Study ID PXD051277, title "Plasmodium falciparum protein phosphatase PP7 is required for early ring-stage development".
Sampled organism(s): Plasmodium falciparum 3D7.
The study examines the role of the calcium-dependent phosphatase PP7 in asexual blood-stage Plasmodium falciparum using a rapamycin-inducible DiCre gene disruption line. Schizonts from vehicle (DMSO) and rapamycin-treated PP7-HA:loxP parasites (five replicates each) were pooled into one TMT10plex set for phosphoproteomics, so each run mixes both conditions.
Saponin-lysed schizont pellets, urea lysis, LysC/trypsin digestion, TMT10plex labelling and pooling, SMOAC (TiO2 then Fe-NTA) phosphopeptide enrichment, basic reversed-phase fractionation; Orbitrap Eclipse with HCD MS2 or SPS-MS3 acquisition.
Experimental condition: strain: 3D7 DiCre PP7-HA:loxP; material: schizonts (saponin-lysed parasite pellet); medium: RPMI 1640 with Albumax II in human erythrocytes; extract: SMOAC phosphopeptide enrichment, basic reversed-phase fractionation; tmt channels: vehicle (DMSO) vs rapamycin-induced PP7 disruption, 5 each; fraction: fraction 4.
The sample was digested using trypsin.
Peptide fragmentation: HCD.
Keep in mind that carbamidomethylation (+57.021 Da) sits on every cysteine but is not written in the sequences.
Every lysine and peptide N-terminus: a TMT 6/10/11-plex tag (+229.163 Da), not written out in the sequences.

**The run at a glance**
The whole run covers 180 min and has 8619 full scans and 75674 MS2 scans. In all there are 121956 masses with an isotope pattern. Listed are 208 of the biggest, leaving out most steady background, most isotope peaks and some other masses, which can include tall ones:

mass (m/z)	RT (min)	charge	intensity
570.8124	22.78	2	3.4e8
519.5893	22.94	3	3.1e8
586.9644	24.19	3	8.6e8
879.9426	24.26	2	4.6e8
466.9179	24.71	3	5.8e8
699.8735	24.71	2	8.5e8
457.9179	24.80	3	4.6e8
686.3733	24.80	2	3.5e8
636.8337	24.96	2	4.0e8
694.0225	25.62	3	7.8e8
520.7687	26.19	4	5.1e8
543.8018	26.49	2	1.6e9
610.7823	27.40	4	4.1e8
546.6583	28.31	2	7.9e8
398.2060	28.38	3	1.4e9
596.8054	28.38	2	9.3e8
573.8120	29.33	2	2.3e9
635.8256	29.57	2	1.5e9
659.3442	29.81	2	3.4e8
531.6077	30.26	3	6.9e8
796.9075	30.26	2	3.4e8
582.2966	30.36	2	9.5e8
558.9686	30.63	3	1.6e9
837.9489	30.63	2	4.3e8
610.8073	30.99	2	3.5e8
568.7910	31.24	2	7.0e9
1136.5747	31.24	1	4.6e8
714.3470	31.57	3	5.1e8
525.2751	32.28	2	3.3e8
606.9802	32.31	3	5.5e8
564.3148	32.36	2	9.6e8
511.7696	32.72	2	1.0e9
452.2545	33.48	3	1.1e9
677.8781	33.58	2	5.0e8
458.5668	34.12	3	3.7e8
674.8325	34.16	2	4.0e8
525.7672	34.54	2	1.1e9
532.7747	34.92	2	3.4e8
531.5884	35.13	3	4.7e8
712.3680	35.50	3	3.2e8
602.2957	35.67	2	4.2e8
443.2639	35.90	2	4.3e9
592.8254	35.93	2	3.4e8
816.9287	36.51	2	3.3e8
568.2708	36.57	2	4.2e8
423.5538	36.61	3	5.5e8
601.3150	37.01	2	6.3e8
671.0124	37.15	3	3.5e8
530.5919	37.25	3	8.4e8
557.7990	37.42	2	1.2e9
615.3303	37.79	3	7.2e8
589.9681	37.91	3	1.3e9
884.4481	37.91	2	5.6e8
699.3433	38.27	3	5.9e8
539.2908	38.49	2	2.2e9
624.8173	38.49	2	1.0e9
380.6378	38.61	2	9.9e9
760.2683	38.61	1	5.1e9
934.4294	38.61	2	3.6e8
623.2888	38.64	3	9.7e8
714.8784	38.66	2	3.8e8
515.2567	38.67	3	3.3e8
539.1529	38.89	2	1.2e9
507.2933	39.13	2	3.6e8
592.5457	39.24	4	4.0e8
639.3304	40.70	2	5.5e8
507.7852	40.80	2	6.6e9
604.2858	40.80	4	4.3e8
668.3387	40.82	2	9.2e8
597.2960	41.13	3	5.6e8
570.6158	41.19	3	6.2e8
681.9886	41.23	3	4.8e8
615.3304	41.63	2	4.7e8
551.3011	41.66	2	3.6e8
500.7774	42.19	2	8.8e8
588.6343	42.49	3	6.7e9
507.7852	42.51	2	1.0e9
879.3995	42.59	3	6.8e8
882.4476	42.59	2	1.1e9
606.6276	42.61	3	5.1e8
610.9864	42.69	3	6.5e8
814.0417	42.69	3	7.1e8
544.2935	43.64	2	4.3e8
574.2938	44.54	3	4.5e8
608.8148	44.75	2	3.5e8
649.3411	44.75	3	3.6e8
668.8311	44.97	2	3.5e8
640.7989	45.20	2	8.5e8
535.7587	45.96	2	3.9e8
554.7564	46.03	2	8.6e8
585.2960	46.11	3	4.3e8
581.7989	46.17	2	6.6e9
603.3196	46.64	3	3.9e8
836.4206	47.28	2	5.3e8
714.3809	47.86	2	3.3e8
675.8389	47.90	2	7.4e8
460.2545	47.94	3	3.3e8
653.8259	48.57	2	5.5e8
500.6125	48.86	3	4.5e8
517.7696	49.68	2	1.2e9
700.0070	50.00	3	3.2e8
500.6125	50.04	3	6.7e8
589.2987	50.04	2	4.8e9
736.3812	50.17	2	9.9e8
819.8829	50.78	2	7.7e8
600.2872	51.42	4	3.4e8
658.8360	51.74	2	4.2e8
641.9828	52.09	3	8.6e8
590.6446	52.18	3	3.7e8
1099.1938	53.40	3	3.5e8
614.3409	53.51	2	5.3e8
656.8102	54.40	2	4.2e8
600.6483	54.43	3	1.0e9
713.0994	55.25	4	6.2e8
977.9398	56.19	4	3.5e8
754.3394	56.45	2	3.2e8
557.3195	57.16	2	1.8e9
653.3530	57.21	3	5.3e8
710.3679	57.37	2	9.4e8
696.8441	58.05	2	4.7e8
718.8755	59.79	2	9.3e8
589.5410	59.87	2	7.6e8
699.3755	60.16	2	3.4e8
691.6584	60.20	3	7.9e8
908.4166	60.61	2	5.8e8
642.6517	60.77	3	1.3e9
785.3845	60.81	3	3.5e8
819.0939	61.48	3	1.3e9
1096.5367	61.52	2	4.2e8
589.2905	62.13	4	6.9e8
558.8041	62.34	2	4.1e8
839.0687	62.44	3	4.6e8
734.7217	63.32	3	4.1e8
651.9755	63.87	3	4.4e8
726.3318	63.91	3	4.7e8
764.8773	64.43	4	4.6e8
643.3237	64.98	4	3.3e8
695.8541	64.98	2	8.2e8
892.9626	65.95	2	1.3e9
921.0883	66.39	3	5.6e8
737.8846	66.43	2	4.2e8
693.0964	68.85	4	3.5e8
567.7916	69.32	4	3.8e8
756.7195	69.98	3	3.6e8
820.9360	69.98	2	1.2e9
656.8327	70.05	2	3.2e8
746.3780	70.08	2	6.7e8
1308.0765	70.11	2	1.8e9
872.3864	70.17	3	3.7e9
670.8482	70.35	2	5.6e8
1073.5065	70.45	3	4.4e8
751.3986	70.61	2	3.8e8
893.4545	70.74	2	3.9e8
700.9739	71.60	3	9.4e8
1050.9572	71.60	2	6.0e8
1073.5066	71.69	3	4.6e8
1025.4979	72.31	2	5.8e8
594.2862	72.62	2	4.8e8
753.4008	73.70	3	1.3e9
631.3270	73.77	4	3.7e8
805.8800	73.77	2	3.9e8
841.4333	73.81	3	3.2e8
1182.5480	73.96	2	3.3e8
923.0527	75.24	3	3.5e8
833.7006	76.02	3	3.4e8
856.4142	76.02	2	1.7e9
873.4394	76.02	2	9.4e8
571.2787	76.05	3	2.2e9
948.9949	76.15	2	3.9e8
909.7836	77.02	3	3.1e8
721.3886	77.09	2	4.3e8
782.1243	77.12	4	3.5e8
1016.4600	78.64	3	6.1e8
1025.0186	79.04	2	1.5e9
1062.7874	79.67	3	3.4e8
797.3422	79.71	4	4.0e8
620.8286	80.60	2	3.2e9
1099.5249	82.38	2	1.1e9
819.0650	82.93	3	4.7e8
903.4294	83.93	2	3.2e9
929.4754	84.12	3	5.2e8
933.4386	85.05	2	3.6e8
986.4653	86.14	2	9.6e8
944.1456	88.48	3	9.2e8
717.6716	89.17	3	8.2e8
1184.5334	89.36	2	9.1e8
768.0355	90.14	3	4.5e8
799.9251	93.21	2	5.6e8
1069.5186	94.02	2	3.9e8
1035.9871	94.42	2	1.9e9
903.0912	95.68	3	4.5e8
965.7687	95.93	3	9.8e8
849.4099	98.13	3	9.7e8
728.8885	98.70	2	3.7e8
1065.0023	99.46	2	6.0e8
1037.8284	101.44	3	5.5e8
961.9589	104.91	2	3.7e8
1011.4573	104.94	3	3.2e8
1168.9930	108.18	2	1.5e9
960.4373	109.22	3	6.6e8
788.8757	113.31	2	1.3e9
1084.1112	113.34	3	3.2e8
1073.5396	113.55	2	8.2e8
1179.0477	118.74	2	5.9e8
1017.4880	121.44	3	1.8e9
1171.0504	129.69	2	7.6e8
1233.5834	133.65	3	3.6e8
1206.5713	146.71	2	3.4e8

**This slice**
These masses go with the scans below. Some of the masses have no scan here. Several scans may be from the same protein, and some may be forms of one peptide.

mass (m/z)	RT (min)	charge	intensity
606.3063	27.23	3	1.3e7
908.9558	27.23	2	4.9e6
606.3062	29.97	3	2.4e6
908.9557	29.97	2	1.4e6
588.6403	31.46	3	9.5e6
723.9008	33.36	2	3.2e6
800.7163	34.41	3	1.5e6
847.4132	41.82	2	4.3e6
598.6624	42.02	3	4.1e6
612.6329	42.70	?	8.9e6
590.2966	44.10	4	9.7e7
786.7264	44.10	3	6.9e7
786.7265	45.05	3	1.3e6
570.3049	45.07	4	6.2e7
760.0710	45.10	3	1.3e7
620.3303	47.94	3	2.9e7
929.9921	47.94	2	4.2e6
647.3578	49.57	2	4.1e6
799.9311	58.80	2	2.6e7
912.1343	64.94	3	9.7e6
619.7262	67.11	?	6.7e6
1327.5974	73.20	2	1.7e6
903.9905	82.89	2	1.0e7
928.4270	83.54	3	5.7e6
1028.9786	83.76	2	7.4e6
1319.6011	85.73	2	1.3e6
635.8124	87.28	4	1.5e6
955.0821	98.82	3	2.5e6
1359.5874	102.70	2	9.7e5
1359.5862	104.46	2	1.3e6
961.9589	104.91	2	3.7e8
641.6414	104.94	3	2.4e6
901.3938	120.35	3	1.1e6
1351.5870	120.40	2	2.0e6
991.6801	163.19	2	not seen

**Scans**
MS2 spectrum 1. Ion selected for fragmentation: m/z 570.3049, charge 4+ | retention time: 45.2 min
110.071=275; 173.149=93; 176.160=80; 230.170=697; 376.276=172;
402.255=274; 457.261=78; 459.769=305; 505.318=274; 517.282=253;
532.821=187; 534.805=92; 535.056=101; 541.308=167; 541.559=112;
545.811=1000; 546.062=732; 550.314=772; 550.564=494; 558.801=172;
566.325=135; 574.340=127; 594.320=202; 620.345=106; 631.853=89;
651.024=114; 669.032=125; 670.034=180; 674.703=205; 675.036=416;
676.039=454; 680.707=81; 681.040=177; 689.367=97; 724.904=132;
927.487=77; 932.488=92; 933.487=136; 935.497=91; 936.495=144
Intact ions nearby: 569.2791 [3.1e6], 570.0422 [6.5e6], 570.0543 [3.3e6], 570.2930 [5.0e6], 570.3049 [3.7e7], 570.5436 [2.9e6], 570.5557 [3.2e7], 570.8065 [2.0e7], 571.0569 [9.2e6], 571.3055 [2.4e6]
Ions assigned: 376.276 y1 | 505.318 y2 | 620.345 y3 | 532.821 y5²⁺ | 402.255 b3²⁺ | 459.769 b4²⁺ | 517.282 b5²⁺ | 574.340 y6-H3PO4²⁺ | 631.853 y7-H3PO4²⁺ | 689.367 y8-H3PO4²⁺ | 558.801 b6-H3PO4²⁺ | 545.811 parent-H3PO4⁴⁺ | 230.170 cleaved tag | 546.062 parent-H3PO4⁴⁺+i
Top candidate: TKDDDT(+79.97)SKDEK - high
Protein: Ran-specific GTPase-activating protein 1, putative (PF3D7_0419600, Q76NN6)

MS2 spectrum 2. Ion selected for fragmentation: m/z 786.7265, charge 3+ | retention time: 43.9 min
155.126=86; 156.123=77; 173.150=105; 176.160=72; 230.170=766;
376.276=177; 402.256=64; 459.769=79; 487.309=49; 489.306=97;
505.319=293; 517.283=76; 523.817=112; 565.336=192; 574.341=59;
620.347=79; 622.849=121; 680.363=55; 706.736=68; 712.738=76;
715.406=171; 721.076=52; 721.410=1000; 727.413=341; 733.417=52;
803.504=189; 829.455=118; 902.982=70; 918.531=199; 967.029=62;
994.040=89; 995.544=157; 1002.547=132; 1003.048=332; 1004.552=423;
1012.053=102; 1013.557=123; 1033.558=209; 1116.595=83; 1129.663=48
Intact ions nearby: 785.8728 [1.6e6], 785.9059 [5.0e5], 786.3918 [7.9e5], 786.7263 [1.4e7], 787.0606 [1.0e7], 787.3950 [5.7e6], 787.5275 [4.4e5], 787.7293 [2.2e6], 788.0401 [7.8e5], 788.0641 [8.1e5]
Relative to scan 1, the neutral mass is about 79.97 Da heavier. Recurring here: scan 1's b3²⁺, b4²⁺, b5²⁺, y1, y2 and y3.
Ions assigned: 376.276 y1 | 505.319 y2 | 620.347 y3 | 489.306 y4²⁺ | 803.504 b3 | 402.256 b3²⁺ | 918.531 b4 | 459.769 b4²⁺ | 1033.558 b5 | 517.283 b5²⁺ | 487.309 y2-H2O | 523.817 y5-H3PO4²⁺ | 1116.595 b6-H3PO4 | 230.170 cleaved tag
Top candidate: TKDDDT(+79.97)S(+79.97)KDEK - very high
Protein: Ran-specific GTPase-activating protein 1, putative (PF3D7_0419600, Q76NN6)

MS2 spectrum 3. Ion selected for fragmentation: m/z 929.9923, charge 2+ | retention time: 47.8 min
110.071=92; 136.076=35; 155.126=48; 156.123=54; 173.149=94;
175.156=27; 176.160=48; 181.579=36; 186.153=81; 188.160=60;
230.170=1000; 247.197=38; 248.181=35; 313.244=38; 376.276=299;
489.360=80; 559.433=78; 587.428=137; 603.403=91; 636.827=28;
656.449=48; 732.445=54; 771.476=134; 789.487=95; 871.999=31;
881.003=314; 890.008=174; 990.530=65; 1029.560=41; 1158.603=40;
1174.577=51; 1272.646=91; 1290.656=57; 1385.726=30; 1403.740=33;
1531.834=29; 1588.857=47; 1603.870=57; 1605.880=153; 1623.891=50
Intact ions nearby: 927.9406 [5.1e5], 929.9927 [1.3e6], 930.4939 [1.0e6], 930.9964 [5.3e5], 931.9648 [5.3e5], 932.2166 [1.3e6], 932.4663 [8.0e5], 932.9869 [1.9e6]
Ions assigned: 376.276 y1 | 489.360 y2 | 603.403 y3 | 732.445 y4 | 990.530 y6 | 587.428 b1 | 1174.577 y8-H3PO4 | 656.449 b2-H3PO4 | 771.476 b3-H3PO4 | 1029.560 b5-H3PO4 | 1158.603 b6-H3PO4 | 1272.646 b7-H3PO4 | 636.827 b7-H3PO4²⁺ | 1385.726 b8-H3PO4 | 559.433 a1 | 881.003 parent-H3PO4²⁺ | 230.170 cleaved tag
Top candidate: KS(+79.97)DEEENIK - very high
Protein: Ran-specific GTPase-activating protein 1, putative (PF3D7_0419600, Q76NN6)

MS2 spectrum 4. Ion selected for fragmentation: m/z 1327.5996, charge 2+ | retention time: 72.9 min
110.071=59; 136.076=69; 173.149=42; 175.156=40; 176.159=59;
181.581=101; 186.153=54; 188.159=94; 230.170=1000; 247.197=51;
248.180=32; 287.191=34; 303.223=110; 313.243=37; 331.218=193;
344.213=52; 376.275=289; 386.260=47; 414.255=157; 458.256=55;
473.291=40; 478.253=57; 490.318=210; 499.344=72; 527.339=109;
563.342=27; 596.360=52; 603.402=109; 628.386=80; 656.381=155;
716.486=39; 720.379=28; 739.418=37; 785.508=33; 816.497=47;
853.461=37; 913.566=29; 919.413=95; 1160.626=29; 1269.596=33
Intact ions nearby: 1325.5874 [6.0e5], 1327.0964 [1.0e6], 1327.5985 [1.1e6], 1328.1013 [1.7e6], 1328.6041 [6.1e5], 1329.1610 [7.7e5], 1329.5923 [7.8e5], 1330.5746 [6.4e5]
Ions assigned: 376.275 y1 | 490.318 y2 | 603.402 y3 | 716.486 y4 | 331.218 b1 | 478.253 b2 | 720.379 b4 | 473.291 y2-NH3 | 785.508 y5-H3PO4 | 913.566 y6-H3PO4 | 1160.626 y8-H3PO4 | 414.255 b2-CH4SO | 527.339 b3-CH4SO | 656.381 b4-CH4SO | 303.223 a1 | 563.342 a3 | 230.170 cleaved tag
Top candidate: TM(+15.99)LEM(+15.99)NGNEDSCQS(+79.97)IINK - high or TM(+15.99)LEM(+15.99)NGNEDS(+79.97)CQSIINK - very low
The doubt is over which residue is modified.
Protein: At4g15545-like C-terminal domain-containing protein (PF3D7_0914400, Q8I308)

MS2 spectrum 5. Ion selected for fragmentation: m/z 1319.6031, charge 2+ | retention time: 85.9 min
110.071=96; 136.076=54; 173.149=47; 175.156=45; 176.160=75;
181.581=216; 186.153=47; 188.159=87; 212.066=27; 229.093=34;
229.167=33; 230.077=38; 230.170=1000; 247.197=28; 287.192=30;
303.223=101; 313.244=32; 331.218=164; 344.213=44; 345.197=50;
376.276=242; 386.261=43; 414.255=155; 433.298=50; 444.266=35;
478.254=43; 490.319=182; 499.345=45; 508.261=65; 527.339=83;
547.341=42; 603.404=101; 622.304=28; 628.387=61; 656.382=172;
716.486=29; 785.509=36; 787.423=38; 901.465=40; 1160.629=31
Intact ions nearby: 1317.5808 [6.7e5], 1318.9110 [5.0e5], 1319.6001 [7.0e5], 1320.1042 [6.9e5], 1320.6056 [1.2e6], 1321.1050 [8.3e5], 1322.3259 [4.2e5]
Relative to scan 4, this peptide measures about 15.99 Da lighter. Shared peaks include that scan's b1, b2, y1, y2, y3 and y4.
Ions assigned: 376.276 y1 | 490.319 y2 | 603.404 y3 | 716.486 y4 | 331.218 b1 | 478.254 b2 | 785.509 y5-H3PO4 | 1160.629 y8-H3PO4 | 414.255 b2-CH4SO | 527.339 b3-CH4SO | 656.382 b4-CH4SO | 787.423 b5-CH4SO | 901.465 b6-CH4SO | 303.223 a1 | 230.170 cleaved tag
Top candidate: TM(+15.99)LEMNGNEDSCQS(+79.97)IINK - moderate or TM(+15.99)LEMNGNEDS(+79.97)CQSIINK - very low
The doubt is over which residue is modified.
Protein: At4g15545-like C-terminal domain-containing protein (PF3D7_0914400, Q8I308)

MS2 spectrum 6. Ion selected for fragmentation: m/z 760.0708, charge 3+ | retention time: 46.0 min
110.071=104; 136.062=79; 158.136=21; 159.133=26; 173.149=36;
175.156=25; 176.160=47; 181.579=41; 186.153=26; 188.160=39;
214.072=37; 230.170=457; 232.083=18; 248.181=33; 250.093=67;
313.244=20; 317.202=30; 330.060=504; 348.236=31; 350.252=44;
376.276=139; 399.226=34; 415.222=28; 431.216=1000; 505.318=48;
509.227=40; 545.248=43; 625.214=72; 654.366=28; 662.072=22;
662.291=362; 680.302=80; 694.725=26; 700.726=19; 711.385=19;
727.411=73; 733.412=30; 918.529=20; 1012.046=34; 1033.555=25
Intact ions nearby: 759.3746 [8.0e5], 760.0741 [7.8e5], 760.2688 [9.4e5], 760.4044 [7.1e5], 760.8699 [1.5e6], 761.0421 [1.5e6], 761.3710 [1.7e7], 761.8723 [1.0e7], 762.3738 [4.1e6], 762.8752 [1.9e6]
Ions assigned: 376.276 y1 | 505.318 y2 | 918.529 b4 | 1033.555 b5 | 727.411 parent-H3PO4³⁺ | 230.170 cleaved tag
Top candidate: TKDDDT(+79.97)SKDEK - low or TKDDDTS(+79.97)KDEK - low
The doubt is over which residue is modified.
Protein: Ran-specific GTPase-activating protein 1, putative (PF3D7_0419600, Q76NN6)

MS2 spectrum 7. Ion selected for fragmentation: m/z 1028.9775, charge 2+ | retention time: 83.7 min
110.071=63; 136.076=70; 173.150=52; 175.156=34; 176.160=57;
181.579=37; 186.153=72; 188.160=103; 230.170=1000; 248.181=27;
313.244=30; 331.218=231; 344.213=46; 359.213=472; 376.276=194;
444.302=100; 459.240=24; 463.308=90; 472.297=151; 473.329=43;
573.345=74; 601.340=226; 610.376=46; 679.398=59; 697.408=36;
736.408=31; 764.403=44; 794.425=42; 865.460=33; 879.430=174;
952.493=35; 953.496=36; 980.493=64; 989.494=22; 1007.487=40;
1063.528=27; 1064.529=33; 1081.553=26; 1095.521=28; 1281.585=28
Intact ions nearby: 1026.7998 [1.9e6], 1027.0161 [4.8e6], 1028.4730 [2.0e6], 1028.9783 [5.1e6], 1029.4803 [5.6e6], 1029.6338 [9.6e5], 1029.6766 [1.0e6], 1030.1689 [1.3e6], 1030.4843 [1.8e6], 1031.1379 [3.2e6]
Ions assigned: 376.276 y1 | 463.308 y2 | 610.376 y3 | 359.213 b1 | 472.297 b2 | 601.340 b3 | 764.403 b4 | 879.430 b5 | 1007.487 b6 | 679.398 y4-H3PO4 | 794.425 y5-H3PO4 | 865.460 y6-H3PO4 | 952.493 y7-H3PO4 | 331.218 a1 | 444.302 a2 | 573.345 a3 | 736.408 a4 | 136.076 Y immonium | 230.170 cleaved tag | 953.496 y7-H3PO4+i
Top candidate: EIEYDQSADS(+79.97)FSK - high or EIEYDQS(+79.97)ADSFSK - very low
The doubt is over which residue is modified.
Protein: DNA polymerase delta subunit 3 (PF3D7_0527600, C0H4G4)

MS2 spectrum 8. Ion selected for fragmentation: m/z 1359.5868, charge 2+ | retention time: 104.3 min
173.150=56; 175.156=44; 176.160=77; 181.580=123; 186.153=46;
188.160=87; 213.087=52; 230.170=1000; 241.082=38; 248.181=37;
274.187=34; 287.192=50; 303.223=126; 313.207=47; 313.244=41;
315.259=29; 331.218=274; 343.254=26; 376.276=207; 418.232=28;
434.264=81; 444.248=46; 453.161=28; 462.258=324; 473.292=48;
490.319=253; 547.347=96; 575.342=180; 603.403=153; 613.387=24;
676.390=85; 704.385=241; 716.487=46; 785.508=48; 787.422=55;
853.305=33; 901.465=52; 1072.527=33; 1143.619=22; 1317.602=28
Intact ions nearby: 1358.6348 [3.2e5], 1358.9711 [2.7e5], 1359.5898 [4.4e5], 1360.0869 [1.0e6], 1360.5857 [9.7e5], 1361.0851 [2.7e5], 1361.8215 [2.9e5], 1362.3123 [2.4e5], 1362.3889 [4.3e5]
Compared with scan 4, this peptide measures about 63.97 Da heavier. The peaks in common include that scan's b1, y1, y2, y3 and y4.
Ions assigned: 376.276 y1 | 490.319 y2 | 603.403 y3 | 716.487 y4 | 331.218 b1 | 462.258 b2 | 575.342 b3 | 704.385 b4 | 473.292 y2-NH3 | 785.508 y5-H3PO4 | 444.248 b2-H2O | 787.422 b5-CH4SO | 901.465 b6-CH4SO | 1072.527 b8-CH4SO | 303.223 a1 | 434.264 a2 | 547.347 a3 | 676.390 a4 | 230.170 cleaved tag
Top candidate: TMLEM(+15.99)NGNEDS(+79.97)CQS(+79.97)IINK - very high
Protein: At4g15545-like C-terminal domain-containing protein (PF3D7_0914400, Q8I308)

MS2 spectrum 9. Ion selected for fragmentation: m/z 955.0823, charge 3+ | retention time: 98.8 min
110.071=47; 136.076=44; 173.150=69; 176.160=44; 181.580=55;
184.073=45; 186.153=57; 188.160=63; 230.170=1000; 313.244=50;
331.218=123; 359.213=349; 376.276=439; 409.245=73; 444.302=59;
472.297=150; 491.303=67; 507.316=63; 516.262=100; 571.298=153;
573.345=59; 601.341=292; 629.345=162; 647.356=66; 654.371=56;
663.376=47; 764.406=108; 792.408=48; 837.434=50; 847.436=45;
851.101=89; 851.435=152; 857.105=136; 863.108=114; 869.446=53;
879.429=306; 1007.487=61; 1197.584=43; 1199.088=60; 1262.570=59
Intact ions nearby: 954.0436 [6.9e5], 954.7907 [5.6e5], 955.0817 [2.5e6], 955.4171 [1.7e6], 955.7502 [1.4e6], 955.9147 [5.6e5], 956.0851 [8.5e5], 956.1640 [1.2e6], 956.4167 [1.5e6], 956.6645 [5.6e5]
Ions assigned: 376.276 y1 | 491.303 y2 | 359.213 b1 | 472.297 b2 | 601.341 b3 | 764.406 b4 | 879.429 b5 | 1007.487 b6 | 647.356 y4-H3PO4 | 1262.570 b9-H3PO4 | 331.218 a1 | 444.302 a2 | 573.345 a3 | 851.435 a5 | 136.076 Y immonium | 230.170 cleaved tag
Top candidate: EIEYDQS(+79.97)ADS(+79.97)FSKS(+79.97)SDK - very low or EIEYDQS(+79.97)ADS(+79.97)FSKSS(+79.97)DK - very low or EIEYDQS(+79.97)ADSFS(+79.97)KSS(+79.97)DK - very low or EIEYDQS(+79.97)ADSFS(+79.97)KS(+79.97)SDK - very low
The doubt is over which residue is modified.
Protein: DNA polymerase delta subunit 3 (PF3D7_0527600, C0H4G4), if the peptide is right

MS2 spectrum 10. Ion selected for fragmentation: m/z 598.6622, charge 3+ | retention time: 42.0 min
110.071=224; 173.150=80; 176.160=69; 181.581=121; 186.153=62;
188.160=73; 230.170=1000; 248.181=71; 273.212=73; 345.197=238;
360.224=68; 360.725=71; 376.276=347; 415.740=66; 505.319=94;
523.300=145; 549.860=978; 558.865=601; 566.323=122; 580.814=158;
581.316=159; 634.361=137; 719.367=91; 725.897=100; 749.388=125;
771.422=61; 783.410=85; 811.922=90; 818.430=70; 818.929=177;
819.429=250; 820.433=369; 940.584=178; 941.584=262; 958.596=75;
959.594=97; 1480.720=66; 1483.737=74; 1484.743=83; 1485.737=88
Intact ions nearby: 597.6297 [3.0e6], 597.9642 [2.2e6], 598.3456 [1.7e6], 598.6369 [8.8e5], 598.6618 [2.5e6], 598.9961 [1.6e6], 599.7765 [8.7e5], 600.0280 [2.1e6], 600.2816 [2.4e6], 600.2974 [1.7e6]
Ions assigned: 376.276 y1 | 505.319 y2 | 634.361 y3 | 749.388 y4 | 345.197 b1 | 523.300 b5²⁺ | 580.814 b6²⁺ | 230.170 cleaved tag | 581.316 b6²⁺+i
Top candidate: DVKEDDEEK - very high
Protein: Ran-specific GTPase-activating protein 1, putative (PF3D7_0419600, Q76NN6)

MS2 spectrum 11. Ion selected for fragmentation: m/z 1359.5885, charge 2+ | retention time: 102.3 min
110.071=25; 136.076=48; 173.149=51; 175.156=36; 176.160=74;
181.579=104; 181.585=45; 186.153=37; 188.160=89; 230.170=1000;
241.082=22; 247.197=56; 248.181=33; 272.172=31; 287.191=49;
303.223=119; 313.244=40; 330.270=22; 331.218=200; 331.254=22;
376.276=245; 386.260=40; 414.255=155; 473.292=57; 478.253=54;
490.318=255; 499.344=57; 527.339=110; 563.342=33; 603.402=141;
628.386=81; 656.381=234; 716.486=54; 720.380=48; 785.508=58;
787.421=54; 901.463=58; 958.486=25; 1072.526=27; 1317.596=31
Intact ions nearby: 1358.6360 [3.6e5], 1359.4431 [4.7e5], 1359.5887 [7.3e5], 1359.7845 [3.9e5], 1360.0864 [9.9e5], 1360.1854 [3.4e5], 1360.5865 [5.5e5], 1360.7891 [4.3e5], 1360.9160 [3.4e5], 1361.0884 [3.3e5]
The same precursor as scan 8, but 2 min earlier. A modification may sit on another residue here, which would move the fragments between the two sites. Recurring here: scan 8's b1, y1, y2, y3 and y4.
Ions assigned: 376.276 y1 | 490.318 y2 | 603.402 y3 | 716.486 y4 | 331.218 b1 | 478.253 b2 | 720.380 b4 | 473.292 y2-NH3 | 785.508 y5-H3PO4 | 414.255 b2-CH4SO | 527.339 b3-CH4SO | 656.381 b4-CH4SO | 787.421 b5-CH4SO | 901.463 b6-CH4SO | 958.486 b7-CH4SO | 1072.526 b8-CH4SO | 303.223 a1 | 563.342 a3 | 230.170 cleaved tag
Top candidate: TM(+15.99)LEMNGNEDS(+79.97)CQS(+79.97)IINK - high
Protein: At4g15545-like C-terminal domain-containing protein (PF3D7_0914400, Q8I308)

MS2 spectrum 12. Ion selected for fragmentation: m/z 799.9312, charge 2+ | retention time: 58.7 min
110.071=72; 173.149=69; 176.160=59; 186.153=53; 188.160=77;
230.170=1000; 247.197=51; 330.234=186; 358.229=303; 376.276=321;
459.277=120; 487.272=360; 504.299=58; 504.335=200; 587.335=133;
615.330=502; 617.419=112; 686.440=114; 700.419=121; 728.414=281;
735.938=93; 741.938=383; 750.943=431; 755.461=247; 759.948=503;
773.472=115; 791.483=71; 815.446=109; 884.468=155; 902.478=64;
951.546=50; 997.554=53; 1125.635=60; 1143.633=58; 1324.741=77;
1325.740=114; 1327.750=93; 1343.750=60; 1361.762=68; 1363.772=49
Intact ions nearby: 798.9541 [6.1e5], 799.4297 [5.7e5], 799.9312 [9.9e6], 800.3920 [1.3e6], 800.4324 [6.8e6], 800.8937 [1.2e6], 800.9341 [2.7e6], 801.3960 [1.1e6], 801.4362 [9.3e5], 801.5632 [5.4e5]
Ions assigned: 376.276 y1 | 504.335 y2 | 617.419 y3 | 358.229 b1 | 487.272 b2 | 615.330 b3 | 728.414 b4 | 815.446 b5 | 686.440 y4-H3PO4 | 773.472 y5-H3PO4 | 884.468 b6-H3PO4 | 997.554 b7-H3PO4 | 330.234 a1 | 459.277 a2 | 587.335 a3 | 700.419 a4 | 750.943 parent-H3PO4²⁺ | 230.170 cleaved tag
Top candidate: QEQLSS(+79.97)IQK - very high
Protein: At4g15545-like C-terminal domain-containing protein (PF3D7_0914400, Q8I308)

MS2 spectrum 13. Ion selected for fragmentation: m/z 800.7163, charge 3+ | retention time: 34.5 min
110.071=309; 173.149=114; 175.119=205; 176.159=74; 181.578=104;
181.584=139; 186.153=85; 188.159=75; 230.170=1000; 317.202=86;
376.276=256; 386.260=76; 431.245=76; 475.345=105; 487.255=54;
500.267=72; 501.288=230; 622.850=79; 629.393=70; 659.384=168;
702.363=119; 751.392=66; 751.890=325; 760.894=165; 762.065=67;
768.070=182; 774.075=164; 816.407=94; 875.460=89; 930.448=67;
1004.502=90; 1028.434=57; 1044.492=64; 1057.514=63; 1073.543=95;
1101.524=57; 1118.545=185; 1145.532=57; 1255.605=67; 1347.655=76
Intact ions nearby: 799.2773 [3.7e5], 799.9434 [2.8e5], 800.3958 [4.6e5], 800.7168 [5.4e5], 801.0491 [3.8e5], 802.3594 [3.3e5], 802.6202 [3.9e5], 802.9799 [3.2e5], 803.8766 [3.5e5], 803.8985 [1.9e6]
Ions assigned: 175.119 y1 | 659.384 y6 | 875.460 y8 | 1004.502 y9 | 1118.545 y10 | 1255.605 y11 | 386.260 b2 | 501.288 b3 | 702.363 b5 | 816.407 b6 | 930.448 b7 | 1044.492 b8 | 1145.532 b9 | 1101.524 y10-NH3 | 110.071 H immonium | 230.170 cleaved tag
Top candidate: GVDSNNNNTHNETDVINSAR - very high
Protein: hydroxyethylthiazole kinase (PF3D7_1239600, Q8I527)

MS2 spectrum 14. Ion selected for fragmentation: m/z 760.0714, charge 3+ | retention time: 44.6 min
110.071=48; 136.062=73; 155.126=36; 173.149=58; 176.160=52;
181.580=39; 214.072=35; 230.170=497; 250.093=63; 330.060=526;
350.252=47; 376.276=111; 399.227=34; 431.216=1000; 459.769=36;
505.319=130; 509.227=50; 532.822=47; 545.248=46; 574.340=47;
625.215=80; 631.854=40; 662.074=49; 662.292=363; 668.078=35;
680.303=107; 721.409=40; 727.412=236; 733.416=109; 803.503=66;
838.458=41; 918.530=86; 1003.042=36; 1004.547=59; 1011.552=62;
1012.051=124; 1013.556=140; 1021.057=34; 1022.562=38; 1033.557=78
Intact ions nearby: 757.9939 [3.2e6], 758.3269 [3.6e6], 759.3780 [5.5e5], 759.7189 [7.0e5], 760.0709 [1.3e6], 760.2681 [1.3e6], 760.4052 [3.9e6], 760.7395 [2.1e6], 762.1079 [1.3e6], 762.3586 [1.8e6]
Same neutral mass as scan 1, in a different charge state. Shared peaks include that scan's b4²⁺, y1, y2 and y5²⁺.
Ions assigned: 376.276 y1 | 505.319 y2 | 532.822 y5²⁺ | 803.503 b3 | 918.530 b4 | 459.769 b4²⁺ | 1033.557 b5 | 574.340 y6-H3PO4²⁺ | 631.854 y7-H3PO4²⁺ | 838.458 b9-H3PO4²⁺ | 727.412 parent-H3PO4³⁺ | 230.170 cleaved tag
Top candidate: TKDDDT(+79.97)SKDEK - high or TKDDDTS(+79.97)KDEK - very low
The doubt is over which residue is modified.
Protein: Ran-specific GTPase-activating protein 1, putative (PF3D7_0419600, Q76NN6)

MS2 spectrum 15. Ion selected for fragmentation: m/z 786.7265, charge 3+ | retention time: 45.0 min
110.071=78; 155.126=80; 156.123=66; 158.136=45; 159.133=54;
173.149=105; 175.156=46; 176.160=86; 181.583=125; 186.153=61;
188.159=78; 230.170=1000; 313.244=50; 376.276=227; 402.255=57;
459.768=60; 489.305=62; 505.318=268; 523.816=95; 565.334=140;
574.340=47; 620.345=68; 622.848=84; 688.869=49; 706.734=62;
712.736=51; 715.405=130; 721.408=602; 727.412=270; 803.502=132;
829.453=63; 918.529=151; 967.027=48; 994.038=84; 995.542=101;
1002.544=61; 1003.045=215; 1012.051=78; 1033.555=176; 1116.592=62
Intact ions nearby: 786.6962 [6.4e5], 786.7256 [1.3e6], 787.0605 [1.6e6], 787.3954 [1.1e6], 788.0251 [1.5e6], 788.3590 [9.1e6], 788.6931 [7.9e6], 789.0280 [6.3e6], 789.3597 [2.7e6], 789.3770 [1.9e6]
The same precursor as scan 2. The peaks in common include scan 2's b3²⁺, b4, b4²⁺, b5, y1, y2, y3 and y4²⁺.
Ions assigned: 376.276 y1 | 505.318 y2 | 620.345 y3 | 489.305 y4²⁺ | 803.502 b3 | 402.255 b3²⁺ | 918.529 b4 | 459.768 b4²⁺ | 1033.555 b5 | 523.816 y5-H3PO4²⁺ | 1116.592 b6-H3PO4 | 230.170 cleaved tag
Top candidate: TKDDDT(+79.97)S(+79.97)KDEK - very high
Protein: Ran-specific GTPase-activating protein 1, putative (PF3D7_0419600, Q76NN6)

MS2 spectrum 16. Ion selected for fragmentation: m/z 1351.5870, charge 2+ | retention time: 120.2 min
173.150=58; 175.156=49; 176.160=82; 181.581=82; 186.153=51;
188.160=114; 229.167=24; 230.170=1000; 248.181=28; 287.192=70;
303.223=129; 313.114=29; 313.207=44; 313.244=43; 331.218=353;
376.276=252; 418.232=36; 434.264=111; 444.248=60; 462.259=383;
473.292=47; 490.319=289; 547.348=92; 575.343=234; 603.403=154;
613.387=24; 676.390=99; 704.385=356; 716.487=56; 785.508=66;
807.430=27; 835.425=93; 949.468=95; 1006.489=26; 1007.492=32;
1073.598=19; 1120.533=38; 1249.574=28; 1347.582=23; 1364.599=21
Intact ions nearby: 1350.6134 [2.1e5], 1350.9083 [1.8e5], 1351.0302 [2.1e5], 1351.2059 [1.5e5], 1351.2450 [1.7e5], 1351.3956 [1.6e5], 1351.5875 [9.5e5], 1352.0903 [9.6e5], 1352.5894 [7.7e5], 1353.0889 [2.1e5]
Against scan 8, the neutral mass is about 16.00 Da lighter. The peaks in common include that scan's b1, b2, b3, b4, y1, y2, y3 and y4.
Ions assigned: 376.276 y1 | 490.319 y2 | 603.403 y3 | 716.487 y4 | 331.218 b1 | 462.259 b2 | 575.343 b3 | 704.385 b4 | 835.425 b5 | 949.468 b6 | 1006.489 b7 | 1120.533 b8 | 1249.574 b9 | 1364.599 b10 | 473.292 y2-NH3 | 785.508 y5-H3PO4 | 1073.598 y7-H3PO4 | 444.248 b2-H2O | 1347.582 b10-NH3 | 303.223 a1 | 434.264 a2 | 547.348 a3 | 676.390 a4 | 807.430 a5 | 230.170 cleaved tag | 1007.492 b7+i
Top candidate: TMLEMNGNEDS(+79.97)CQS(+79.97)IINK - very high
Protein: At4g15545-like C-terminal domain-containing protein (PF3D7_0914400, Q8I308)

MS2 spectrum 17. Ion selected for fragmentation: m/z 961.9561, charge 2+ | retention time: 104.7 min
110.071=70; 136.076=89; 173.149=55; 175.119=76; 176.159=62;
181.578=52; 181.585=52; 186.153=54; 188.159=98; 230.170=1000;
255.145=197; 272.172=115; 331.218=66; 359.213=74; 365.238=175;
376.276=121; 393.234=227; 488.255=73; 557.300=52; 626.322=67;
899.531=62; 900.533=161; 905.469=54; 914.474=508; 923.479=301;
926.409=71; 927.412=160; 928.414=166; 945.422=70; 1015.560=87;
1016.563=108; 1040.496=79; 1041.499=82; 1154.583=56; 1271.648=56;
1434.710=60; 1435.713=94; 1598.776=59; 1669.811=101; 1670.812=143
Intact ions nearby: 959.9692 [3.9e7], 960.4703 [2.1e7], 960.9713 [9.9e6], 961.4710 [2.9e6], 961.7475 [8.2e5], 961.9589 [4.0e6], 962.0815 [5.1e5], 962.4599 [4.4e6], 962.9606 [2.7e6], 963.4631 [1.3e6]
Ions assigned: 175.119 y1 | 272.172 y2 | 899.531 y8 | 393.234 b1 | 255.145 y2-NH3 | 926.409 b6-H3PO4 | 365.238 a1 | 136.076 Y immonium | 230.170 cleaved tag
Top candidate: YYS(+79.97)ADDLLQTTAPR - high
Protein: At4g15545-like C-terminal domain-containing protein (PF3D7_0914400, Q8I308)

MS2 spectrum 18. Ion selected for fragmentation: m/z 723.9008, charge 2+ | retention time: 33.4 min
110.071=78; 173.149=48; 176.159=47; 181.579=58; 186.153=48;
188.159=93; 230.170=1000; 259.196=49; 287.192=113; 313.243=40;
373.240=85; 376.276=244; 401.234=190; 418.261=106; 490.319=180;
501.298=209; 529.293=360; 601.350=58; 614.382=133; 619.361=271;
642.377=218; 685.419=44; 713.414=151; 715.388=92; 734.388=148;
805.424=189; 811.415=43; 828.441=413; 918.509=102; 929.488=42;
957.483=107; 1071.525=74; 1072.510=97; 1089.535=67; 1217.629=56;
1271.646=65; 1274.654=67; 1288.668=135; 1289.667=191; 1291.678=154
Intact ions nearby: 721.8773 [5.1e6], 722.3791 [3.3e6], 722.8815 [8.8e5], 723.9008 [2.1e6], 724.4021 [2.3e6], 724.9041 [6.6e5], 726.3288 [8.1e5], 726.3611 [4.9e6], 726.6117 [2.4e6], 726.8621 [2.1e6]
Ions assigned: 376.276 y1 | 490.319 y2 | 619.361 y3 | 734.388 y4 | 805.424 y5 | 918.509 y6 | 287.192 b1 | 401.234 b2 | 529.293 b3 | 642.377 b4 | 713.414 b5 | 828.441 b6 | 957.483 b7 | 1071.525 b8 | 601.350 y3-H2O | 811.415 b6-NH3 | 259.196 a1 | 373.240 a2 | 501.298 a3 | 614.382 a4 | 685.419 a5 | 929.488 a7 | 715.388 parent-NH3²⁺ | 230.170 cleaved tag
Top candidate: GNQLADENK - very high
Protein: At4g15545-like C-terminal domain-containing protein (PF3D7_0914400, Q8I308)

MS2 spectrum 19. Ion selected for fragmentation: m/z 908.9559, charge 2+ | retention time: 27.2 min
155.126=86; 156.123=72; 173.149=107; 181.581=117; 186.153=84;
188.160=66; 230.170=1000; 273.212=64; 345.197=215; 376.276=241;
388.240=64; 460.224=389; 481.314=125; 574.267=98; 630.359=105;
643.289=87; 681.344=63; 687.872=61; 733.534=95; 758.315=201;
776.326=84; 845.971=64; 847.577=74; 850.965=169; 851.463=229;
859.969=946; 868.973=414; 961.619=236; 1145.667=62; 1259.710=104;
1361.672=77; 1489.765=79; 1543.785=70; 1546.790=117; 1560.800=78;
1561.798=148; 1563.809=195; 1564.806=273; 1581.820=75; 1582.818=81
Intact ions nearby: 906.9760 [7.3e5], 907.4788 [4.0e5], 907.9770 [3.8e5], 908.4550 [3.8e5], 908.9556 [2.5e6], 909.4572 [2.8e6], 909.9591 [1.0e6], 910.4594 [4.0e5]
Ions assigned: 376.276 y1 | 733.534 y2 | 847.577 y3 | 961.619 y4 | 481.314 y4²⁺ | 345.197 b1 | 460.224 b2 | 574.267 b3 | 1145.667 y6-H3PO4 | 1259.710 y7-H3PO4 | 630.359 y7-H3PO4²⁺ | 687.872 y8-H3PO4²⁺ | 643.289 b4-H3PO4 | 758.315 b5-H3PO4 | 859.969 parent-H3PO4²⁺ | 230.170 cleaved tag
Top candidate: DDNS(+79.97)DNNKK - very high
Protein: Ran-specific GTPase-activating protein 1, putative (PF3D7_0419600, Q76NN6)

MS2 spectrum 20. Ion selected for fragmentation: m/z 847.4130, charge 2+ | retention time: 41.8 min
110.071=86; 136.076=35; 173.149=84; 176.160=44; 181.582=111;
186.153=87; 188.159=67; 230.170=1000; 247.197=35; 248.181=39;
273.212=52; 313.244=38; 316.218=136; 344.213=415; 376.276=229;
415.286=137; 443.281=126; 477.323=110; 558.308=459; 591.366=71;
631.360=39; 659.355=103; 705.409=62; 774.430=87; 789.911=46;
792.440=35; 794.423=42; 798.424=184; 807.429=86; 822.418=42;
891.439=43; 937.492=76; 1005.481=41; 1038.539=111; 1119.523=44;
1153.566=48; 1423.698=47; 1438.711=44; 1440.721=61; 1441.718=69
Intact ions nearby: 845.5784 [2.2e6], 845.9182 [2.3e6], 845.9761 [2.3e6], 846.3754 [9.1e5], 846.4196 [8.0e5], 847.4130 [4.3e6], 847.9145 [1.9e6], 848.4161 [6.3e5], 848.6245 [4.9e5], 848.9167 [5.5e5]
Ions assigned: 376.276 y1 | 477.323 y2 | 591.366 y3 | 705.409 y4 | 344.213 b1 | 443.281 b2 | 558.308 b3 | 659.355 b4 | 822.418 b5 | 774.430 y5-H3PO4 | 937.492 y6-H3PO4 | 1038.539 y7-H3PO4 | 1153.566 y8-H3PO4 | 891.439 b6-H3PO4 | 1005.481 b7-H3PO4 | 1119.523 b8-H3PO4 | 316.218 a1 | 415.286 a2 | 631.360 a4 | 794.423 a5 | 798.424 parent-H3PO4²⁺ | 136.076 Y immonium | 230.170 cleaved tag
Top candidate: NVDTYS(+79.97)NNTK - very high
Protein: DNA polymerase delta subunit 3 (PF3D7_0527600, C0H4G4)

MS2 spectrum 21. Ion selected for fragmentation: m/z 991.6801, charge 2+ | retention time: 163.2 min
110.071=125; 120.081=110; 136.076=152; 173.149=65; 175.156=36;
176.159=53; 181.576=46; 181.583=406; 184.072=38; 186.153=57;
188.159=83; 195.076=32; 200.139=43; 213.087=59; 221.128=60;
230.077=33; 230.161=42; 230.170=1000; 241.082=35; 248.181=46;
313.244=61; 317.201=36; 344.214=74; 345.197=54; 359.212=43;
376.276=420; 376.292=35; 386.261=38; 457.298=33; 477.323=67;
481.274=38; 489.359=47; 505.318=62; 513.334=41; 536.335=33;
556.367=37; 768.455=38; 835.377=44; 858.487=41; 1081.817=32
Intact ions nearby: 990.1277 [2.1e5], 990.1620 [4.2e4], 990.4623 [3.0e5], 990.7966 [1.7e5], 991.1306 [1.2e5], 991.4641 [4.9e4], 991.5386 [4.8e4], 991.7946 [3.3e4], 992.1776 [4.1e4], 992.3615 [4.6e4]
Ions assigned: no assignments
Top candidate: unassigned

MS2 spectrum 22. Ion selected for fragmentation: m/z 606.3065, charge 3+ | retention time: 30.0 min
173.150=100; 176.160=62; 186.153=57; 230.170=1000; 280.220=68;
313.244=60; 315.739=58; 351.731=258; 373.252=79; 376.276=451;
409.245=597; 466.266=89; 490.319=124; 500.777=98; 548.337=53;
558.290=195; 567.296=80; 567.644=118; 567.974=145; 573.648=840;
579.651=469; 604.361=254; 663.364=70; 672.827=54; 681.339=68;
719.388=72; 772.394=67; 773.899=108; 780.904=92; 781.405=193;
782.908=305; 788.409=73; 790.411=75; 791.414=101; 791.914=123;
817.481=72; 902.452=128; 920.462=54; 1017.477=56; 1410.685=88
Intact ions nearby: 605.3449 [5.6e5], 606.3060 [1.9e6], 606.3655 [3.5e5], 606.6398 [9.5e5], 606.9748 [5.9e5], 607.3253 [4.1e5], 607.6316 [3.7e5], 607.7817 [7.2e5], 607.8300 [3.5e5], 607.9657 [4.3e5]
Ions assigned: 376.276 y1 | 490.319 y2 | 604.361 y3 | 719.388 y4 | 351.731 b2²⁺ | 817.481 b3 | 409.245 b3²⁺ | 466.266 b4²⁺ | 788.409 y5-H3PO4 | 902.452 y6-H3PO4 | 1017.477 y7-H3PO4 | 500.777 b5-H3PO4²⁺ | 558.290 b6-H3PO4²⁺ | 573.648 parent-H3PO4³⁺ | 230.170 cleaved tag
Top candidate: KDDNS(+79.97)DNNK - very high
Protein: Ran-specific GTPase-activating protein 1, putative (PF3D7_0419600, Q76NN6)

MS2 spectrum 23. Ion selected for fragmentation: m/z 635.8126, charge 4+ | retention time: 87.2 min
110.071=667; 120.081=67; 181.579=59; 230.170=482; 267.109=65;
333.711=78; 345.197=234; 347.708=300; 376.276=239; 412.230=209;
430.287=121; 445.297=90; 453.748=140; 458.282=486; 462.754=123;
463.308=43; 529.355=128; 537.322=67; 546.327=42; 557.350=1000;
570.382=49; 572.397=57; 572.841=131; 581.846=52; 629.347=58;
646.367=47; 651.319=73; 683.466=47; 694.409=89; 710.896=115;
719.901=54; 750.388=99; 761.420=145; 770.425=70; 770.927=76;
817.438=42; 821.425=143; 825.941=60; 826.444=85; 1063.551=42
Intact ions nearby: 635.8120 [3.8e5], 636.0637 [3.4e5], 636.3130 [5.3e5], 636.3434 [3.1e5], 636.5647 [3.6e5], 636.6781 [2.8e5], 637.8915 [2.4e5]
Ions assigned: 376.276 y1 | 463.308 y2 | 345.197 b1 | 458.282 b2 | 557.350 b3 | 694.409 b4 | 347.708 b4²⁺ | 412.230 b5²⁺ | 445.297 y2-H2O | 546.327 y6-H3PO4²⁺ | 581.846 y7-H3PO4²⁺ | 646.367 y8-H3PO4²⁺ | 719.901 y9-H3PO4²⁺ | 453.748 b6-H3PO4²⁺ | 430.287 a2 | 529.355 a3 | 267.109 int(HE) | 110.071 H immonium | 120.081 F immonium | 230.170 cleaved tag
Top candidate: DLVHET(+79.97)FEASKS(+79.97)DSK - low or DLVHET(+79.97)FEAS(+79.97)KSDSK - low or DLVHET(+79.97)FEASKSDS(+79.97)K - very low
The doubt is over which residue is modified.
Protein: DNA polymerase delta subunit 3 (PF3D7_0527600, C0H4G4)

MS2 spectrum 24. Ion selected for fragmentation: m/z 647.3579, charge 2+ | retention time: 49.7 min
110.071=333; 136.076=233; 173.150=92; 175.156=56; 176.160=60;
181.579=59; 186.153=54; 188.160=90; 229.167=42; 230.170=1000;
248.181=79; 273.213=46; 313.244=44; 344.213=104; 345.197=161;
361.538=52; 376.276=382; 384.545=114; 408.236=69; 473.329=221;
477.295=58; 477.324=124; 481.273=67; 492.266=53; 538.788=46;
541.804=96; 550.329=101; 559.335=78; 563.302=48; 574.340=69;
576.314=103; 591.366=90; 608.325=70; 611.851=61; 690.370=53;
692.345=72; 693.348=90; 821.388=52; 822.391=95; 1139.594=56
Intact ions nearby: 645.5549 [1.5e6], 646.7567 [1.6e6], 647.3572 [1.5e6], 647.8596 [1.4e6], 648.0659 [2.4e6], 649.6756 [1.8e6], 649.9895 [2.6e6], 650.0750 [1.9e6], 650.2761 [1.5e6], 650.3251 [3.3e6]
Ions assigned: 376.276 y1 | 473.329 y2 | 345.197 b1 | 492.266 b2 | 563.302 b3 | 692.345 b4 | 821.388 b5 | 230.170 cleaved tag
Top candidate: DFAEEPK - very high
Protein: Ran-specific GTPase-activating protein 1, putative (PF3D7_0419600, Q76NN6)

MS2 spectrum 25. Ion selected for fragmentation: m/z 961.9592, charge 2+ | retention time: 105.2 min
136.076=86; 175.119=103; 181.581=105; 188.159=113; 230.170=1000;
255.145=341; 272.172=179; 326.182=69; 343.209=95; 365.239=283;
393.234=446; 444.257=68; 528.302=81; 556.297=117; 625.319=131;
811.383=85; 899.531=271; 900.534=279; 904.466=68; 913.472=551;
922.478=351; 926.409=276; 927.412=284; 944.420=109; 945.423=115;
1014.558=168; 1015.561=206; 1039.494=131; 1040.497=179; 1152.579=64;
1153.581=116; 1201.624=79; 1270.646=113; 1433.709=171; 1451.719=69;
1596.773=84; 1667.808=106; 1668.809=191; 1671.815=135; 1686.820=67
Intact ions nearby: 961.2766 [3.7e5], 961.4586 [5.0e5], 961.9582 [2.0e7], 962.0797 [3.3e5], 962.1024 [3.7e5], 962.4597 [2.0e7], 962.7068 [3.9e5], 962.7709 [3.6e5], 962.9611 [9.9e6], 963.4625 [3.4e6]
Same precursor as scan 17. Shared peaks include that scan's b1, y1, y2 and y8.
Ions assigned: 175.119 y1 | 272.172 y2 | 343.209 y3 | 444.257 y4 | 899.531 y8 | 1014.558 y9 | 393.234 b1 | 556.297 b2 | 255.145 y2-NH3 | 326.182 y3-NH3 | 625.319 b3-H3PO4 | 811.383 b5-H3PO4 | 926.409 b6-H3PO4 | 1039.494 b7-H3PO4 | 1152.579 b8-H3PO4 | 365.239 a1 | 528.302 a2 | 136.076 Y immonium | 230.170 cleaved tag | 900.534 y8+i | 927.412 b6-H3PO4+i | 1015.561 y9+i
Top candidate: YYS(+79.97)ADDLLQTTAPR - very high
Protein: At4g15545-like C-terminal domain-containing protein (PF3D7_0914400, Q8I308)

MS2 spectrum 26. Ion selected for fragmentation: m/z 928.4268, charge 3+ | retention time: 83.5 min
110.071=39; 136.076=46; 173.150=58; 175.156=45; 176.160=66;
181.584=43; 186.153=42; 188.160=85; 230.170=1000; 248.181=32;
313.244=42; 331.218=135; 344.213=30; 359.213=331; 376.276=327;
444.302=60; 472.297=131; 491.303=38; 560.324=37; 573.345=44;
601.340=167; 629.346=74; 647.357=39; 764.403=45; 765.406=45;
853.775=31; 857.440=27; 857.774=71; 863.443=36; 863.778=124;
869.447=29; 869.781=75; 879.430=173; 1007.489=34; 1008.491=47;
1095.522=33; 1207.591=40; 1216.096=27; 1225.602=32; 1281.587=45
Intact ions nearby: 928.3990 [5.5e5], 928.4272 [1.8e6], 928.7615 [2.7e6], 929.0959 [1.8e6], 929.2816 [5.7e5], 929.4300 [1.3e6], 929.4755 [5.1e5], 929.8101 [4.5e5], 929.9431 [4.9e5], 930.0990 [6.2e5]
Ions assigned: 376.276 y1 | 491.303 y2 | 359.213 b1 | 472.297 b2 | 601.340 b3 | 764.403 b4 | 879.430 b5 | 1007.489 b6 | 560.324 y3-H3PO4 | 647.357 y4-H3PO4 | 331.218 a1 | 444.302 a2 | 573.345 a3 | 136.076 Y immonium | 230.170 cleaved tag
Top candidate: EIEYDQSADSFS(+79.97)KSS(+79.97)DK - very low or EIEYDQSADS(+79.97)FSKSS(+79.97)DK - very low or EIEYDQS(+79.97)ADSFSKSS(+79.97)DK - very low or EIEYDQSADS(+79.97)FSKS(+79.97)SDK - very low
The doubt is over which residue is modified.
Protein: DNA polymerase delta subunit 3 (PF3D7_0527600, C0H4G4), if the peptide is right

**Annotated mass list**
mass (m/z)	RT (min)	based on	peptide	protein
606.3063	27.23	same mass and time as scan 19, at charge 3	DDNS(+79.97)DNNKK	Ran-specific GTPase-activating protein 1, putative (Q76NN6)
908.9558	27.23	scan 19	DDNS(+79.97)DNNKK	Ran-specific GTPase-activating protein 1, putative (Q76NN6)
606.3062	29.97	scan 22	KDDNS(+79.97)DNNK	Ran-specific GTPase-activating protein 1, putative (Q76NN6)
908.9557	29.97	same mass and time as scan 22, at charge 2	KDDNS(+79.97)DNNK	Ran-specific GTPase-activating protein 1, putative (Q76NN6)
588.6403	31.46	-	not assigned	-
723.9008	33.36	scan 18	GNQLADENK	At4g15545-like C-terminal domain-containing protein (Q8I308)
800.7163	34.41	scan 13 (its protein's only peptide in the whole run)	GVDSNNNNTHNETDVINSAR	hydroxyethylthiazole kinase (Q8I527) (rests on one peptide)
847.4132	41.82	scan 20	NVDTYS(+79.97)NNTK	DNA polymerase delta subunit 3 (C0H4G4)
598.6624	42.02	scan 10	DVKEDDEEK	Ran-specific GTPase-activating protein 1, putative (Q76NN6)
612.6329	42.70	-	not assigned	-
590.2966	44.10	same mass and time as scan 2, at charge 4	TKDDDT(+79.97)S(+79.97)KDEK	Ran-specific GTPase-activating protein 1, putative (Q76NN6)
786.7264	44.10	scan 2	TKDDDT(+79.97)S(+79.97)KDEK	Ran-specific GTPase-activating protein 1, putative (Q76NN6)
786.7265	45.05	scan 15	TKDDDT(+79.97)S(+79.97)KDEK	Ran-specific GTPase-activating protein 1, putative (Q76NN6)
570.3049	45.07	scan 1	TKDDDT(+79.97)SKDEK	Ran-specific GTPase-activating protein 1, putative (Q76NN6)
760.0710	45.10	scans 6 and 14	TKDDDT(+79.97)SKDEK (site uncertain)	Ran-specific GTPase-activating protein 1, putative (Q76NN6)
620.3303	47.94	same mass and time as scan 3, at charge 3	KS(+79.97)DEEENIK	Ran-specific GTPase-activating protein 1, putative (Q76NN6)
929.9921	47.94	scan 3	KS(+79.97)DEEENIK	Ran-specific GTPase-activating protein 1, putative (Q76NN6)
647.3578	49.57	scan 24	DFAEEPK	Ran-specific GTPase-activating protein 1, putative (Q76NN6)
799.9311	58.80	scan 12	QEQLSS(+79.97)IQK	At4g15545-like C-terminal domain-containing protein (Q8I308)
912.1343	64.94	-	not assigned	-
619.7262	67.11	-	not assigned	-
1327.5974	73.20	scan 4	TM(+15.99)LEM(+15.99)NGNEDSCQS(+79.97)IINK (site uncertain)	At4g15545-like C-terminal domain-containing protein (Q8I308)
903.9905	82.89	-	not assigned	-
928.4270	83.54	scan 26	EIEYDQSADSFS(+79.97)KSS(+79.97)DK (only a guess)	DNA polymerase delta subunit 3 (C0H4G4), if the peptide is right
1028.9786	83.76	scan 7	EIEYDQSADS(+79.97)FSK (site uncertain)	DNA polymerase delta subunit 3 (C0H4G4)
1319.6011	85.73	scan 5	TM(+15.99)LEMNGNEDSCQS(+79.97)IINK (site uncertain)	At4g15545-like C-terminal domain-containing protein (Q8I308)
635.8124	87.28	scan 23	DLVHET(+79.97)FEASKS(+79.97)DSK (site uncertain)	DNA polymerase delta subunit 3 (C0H4G4)
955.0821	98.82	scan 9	EIEYDQS(+79.97)ADS(+79.97)FSKS(+79.97)SDK (only a guess)	DNA polymerase delta subunit 3 (C0H4G4), if the peptide is right
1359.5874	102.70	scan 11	TM(+15.99)LEMNGNEDS(+79.97)CQS(+79.97)IINK	At4g15545-like C-terminal domain-containing protein (Q8I308)
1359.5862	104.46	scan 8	TMLEM(+15.99)NGNEDS(+79.97)CQS(+79.97)IINK	At4g15545-like C-terminal domain-containing protein (Q8I308)
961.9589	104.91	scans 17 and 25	YYS(+79.97)ADDLLQTTAPR	At4g15545-like C-terminal domain-containing protein (Q8I308)
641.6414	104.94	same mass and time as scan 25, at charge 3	YYS(+79.97)ADDLLQTTAPR	At4g15545-like C-terminal domain-containing protein (Q8I308)
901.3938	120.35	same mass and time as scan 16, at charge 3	TMLEMNGNEDS(+79.97)CQS(+79.97)IINK	At4g15545-like C-terminal domain-containing protein (Q8I308)
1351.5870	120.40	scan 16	TMLEMNGNEDS(+79.97)CQS(+79.97)IINK	At4g15545-like C-terminal domain-containing protein (Q8I308)
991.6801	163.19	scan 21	not assigned	-

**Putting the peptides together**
- Scans 1, 2, 3, 6, 10, 14, 15, 19, 22 and 24: 6 peptides of Ran-specific GTPase-activating protein 1, putative (PF3D7_0419600, Q76NN6). These scans cover residues 118-124, 178-187, 216-224, 230-240 and 269-277 of its 280 residues.
- Scans 4, 5, 8, 11, 12, 16, 17, 18 and 25: 4 peptides of At4g15545-like C-terminal domain-containing protein (PF3D7_0914400, Q8I308). These scans cover residues 53-61, 77-85 and 124-155 of its 249 residues.
- Scans 7, 20 and 23: 3 peptides of DNA polymerase delta subunit 3 (PF3D7_0527600, C0H4G4). These scans cover residues 223-232, 326-338 and 343-357 of its 455 residues. Scans 9 and 26 may belong here too.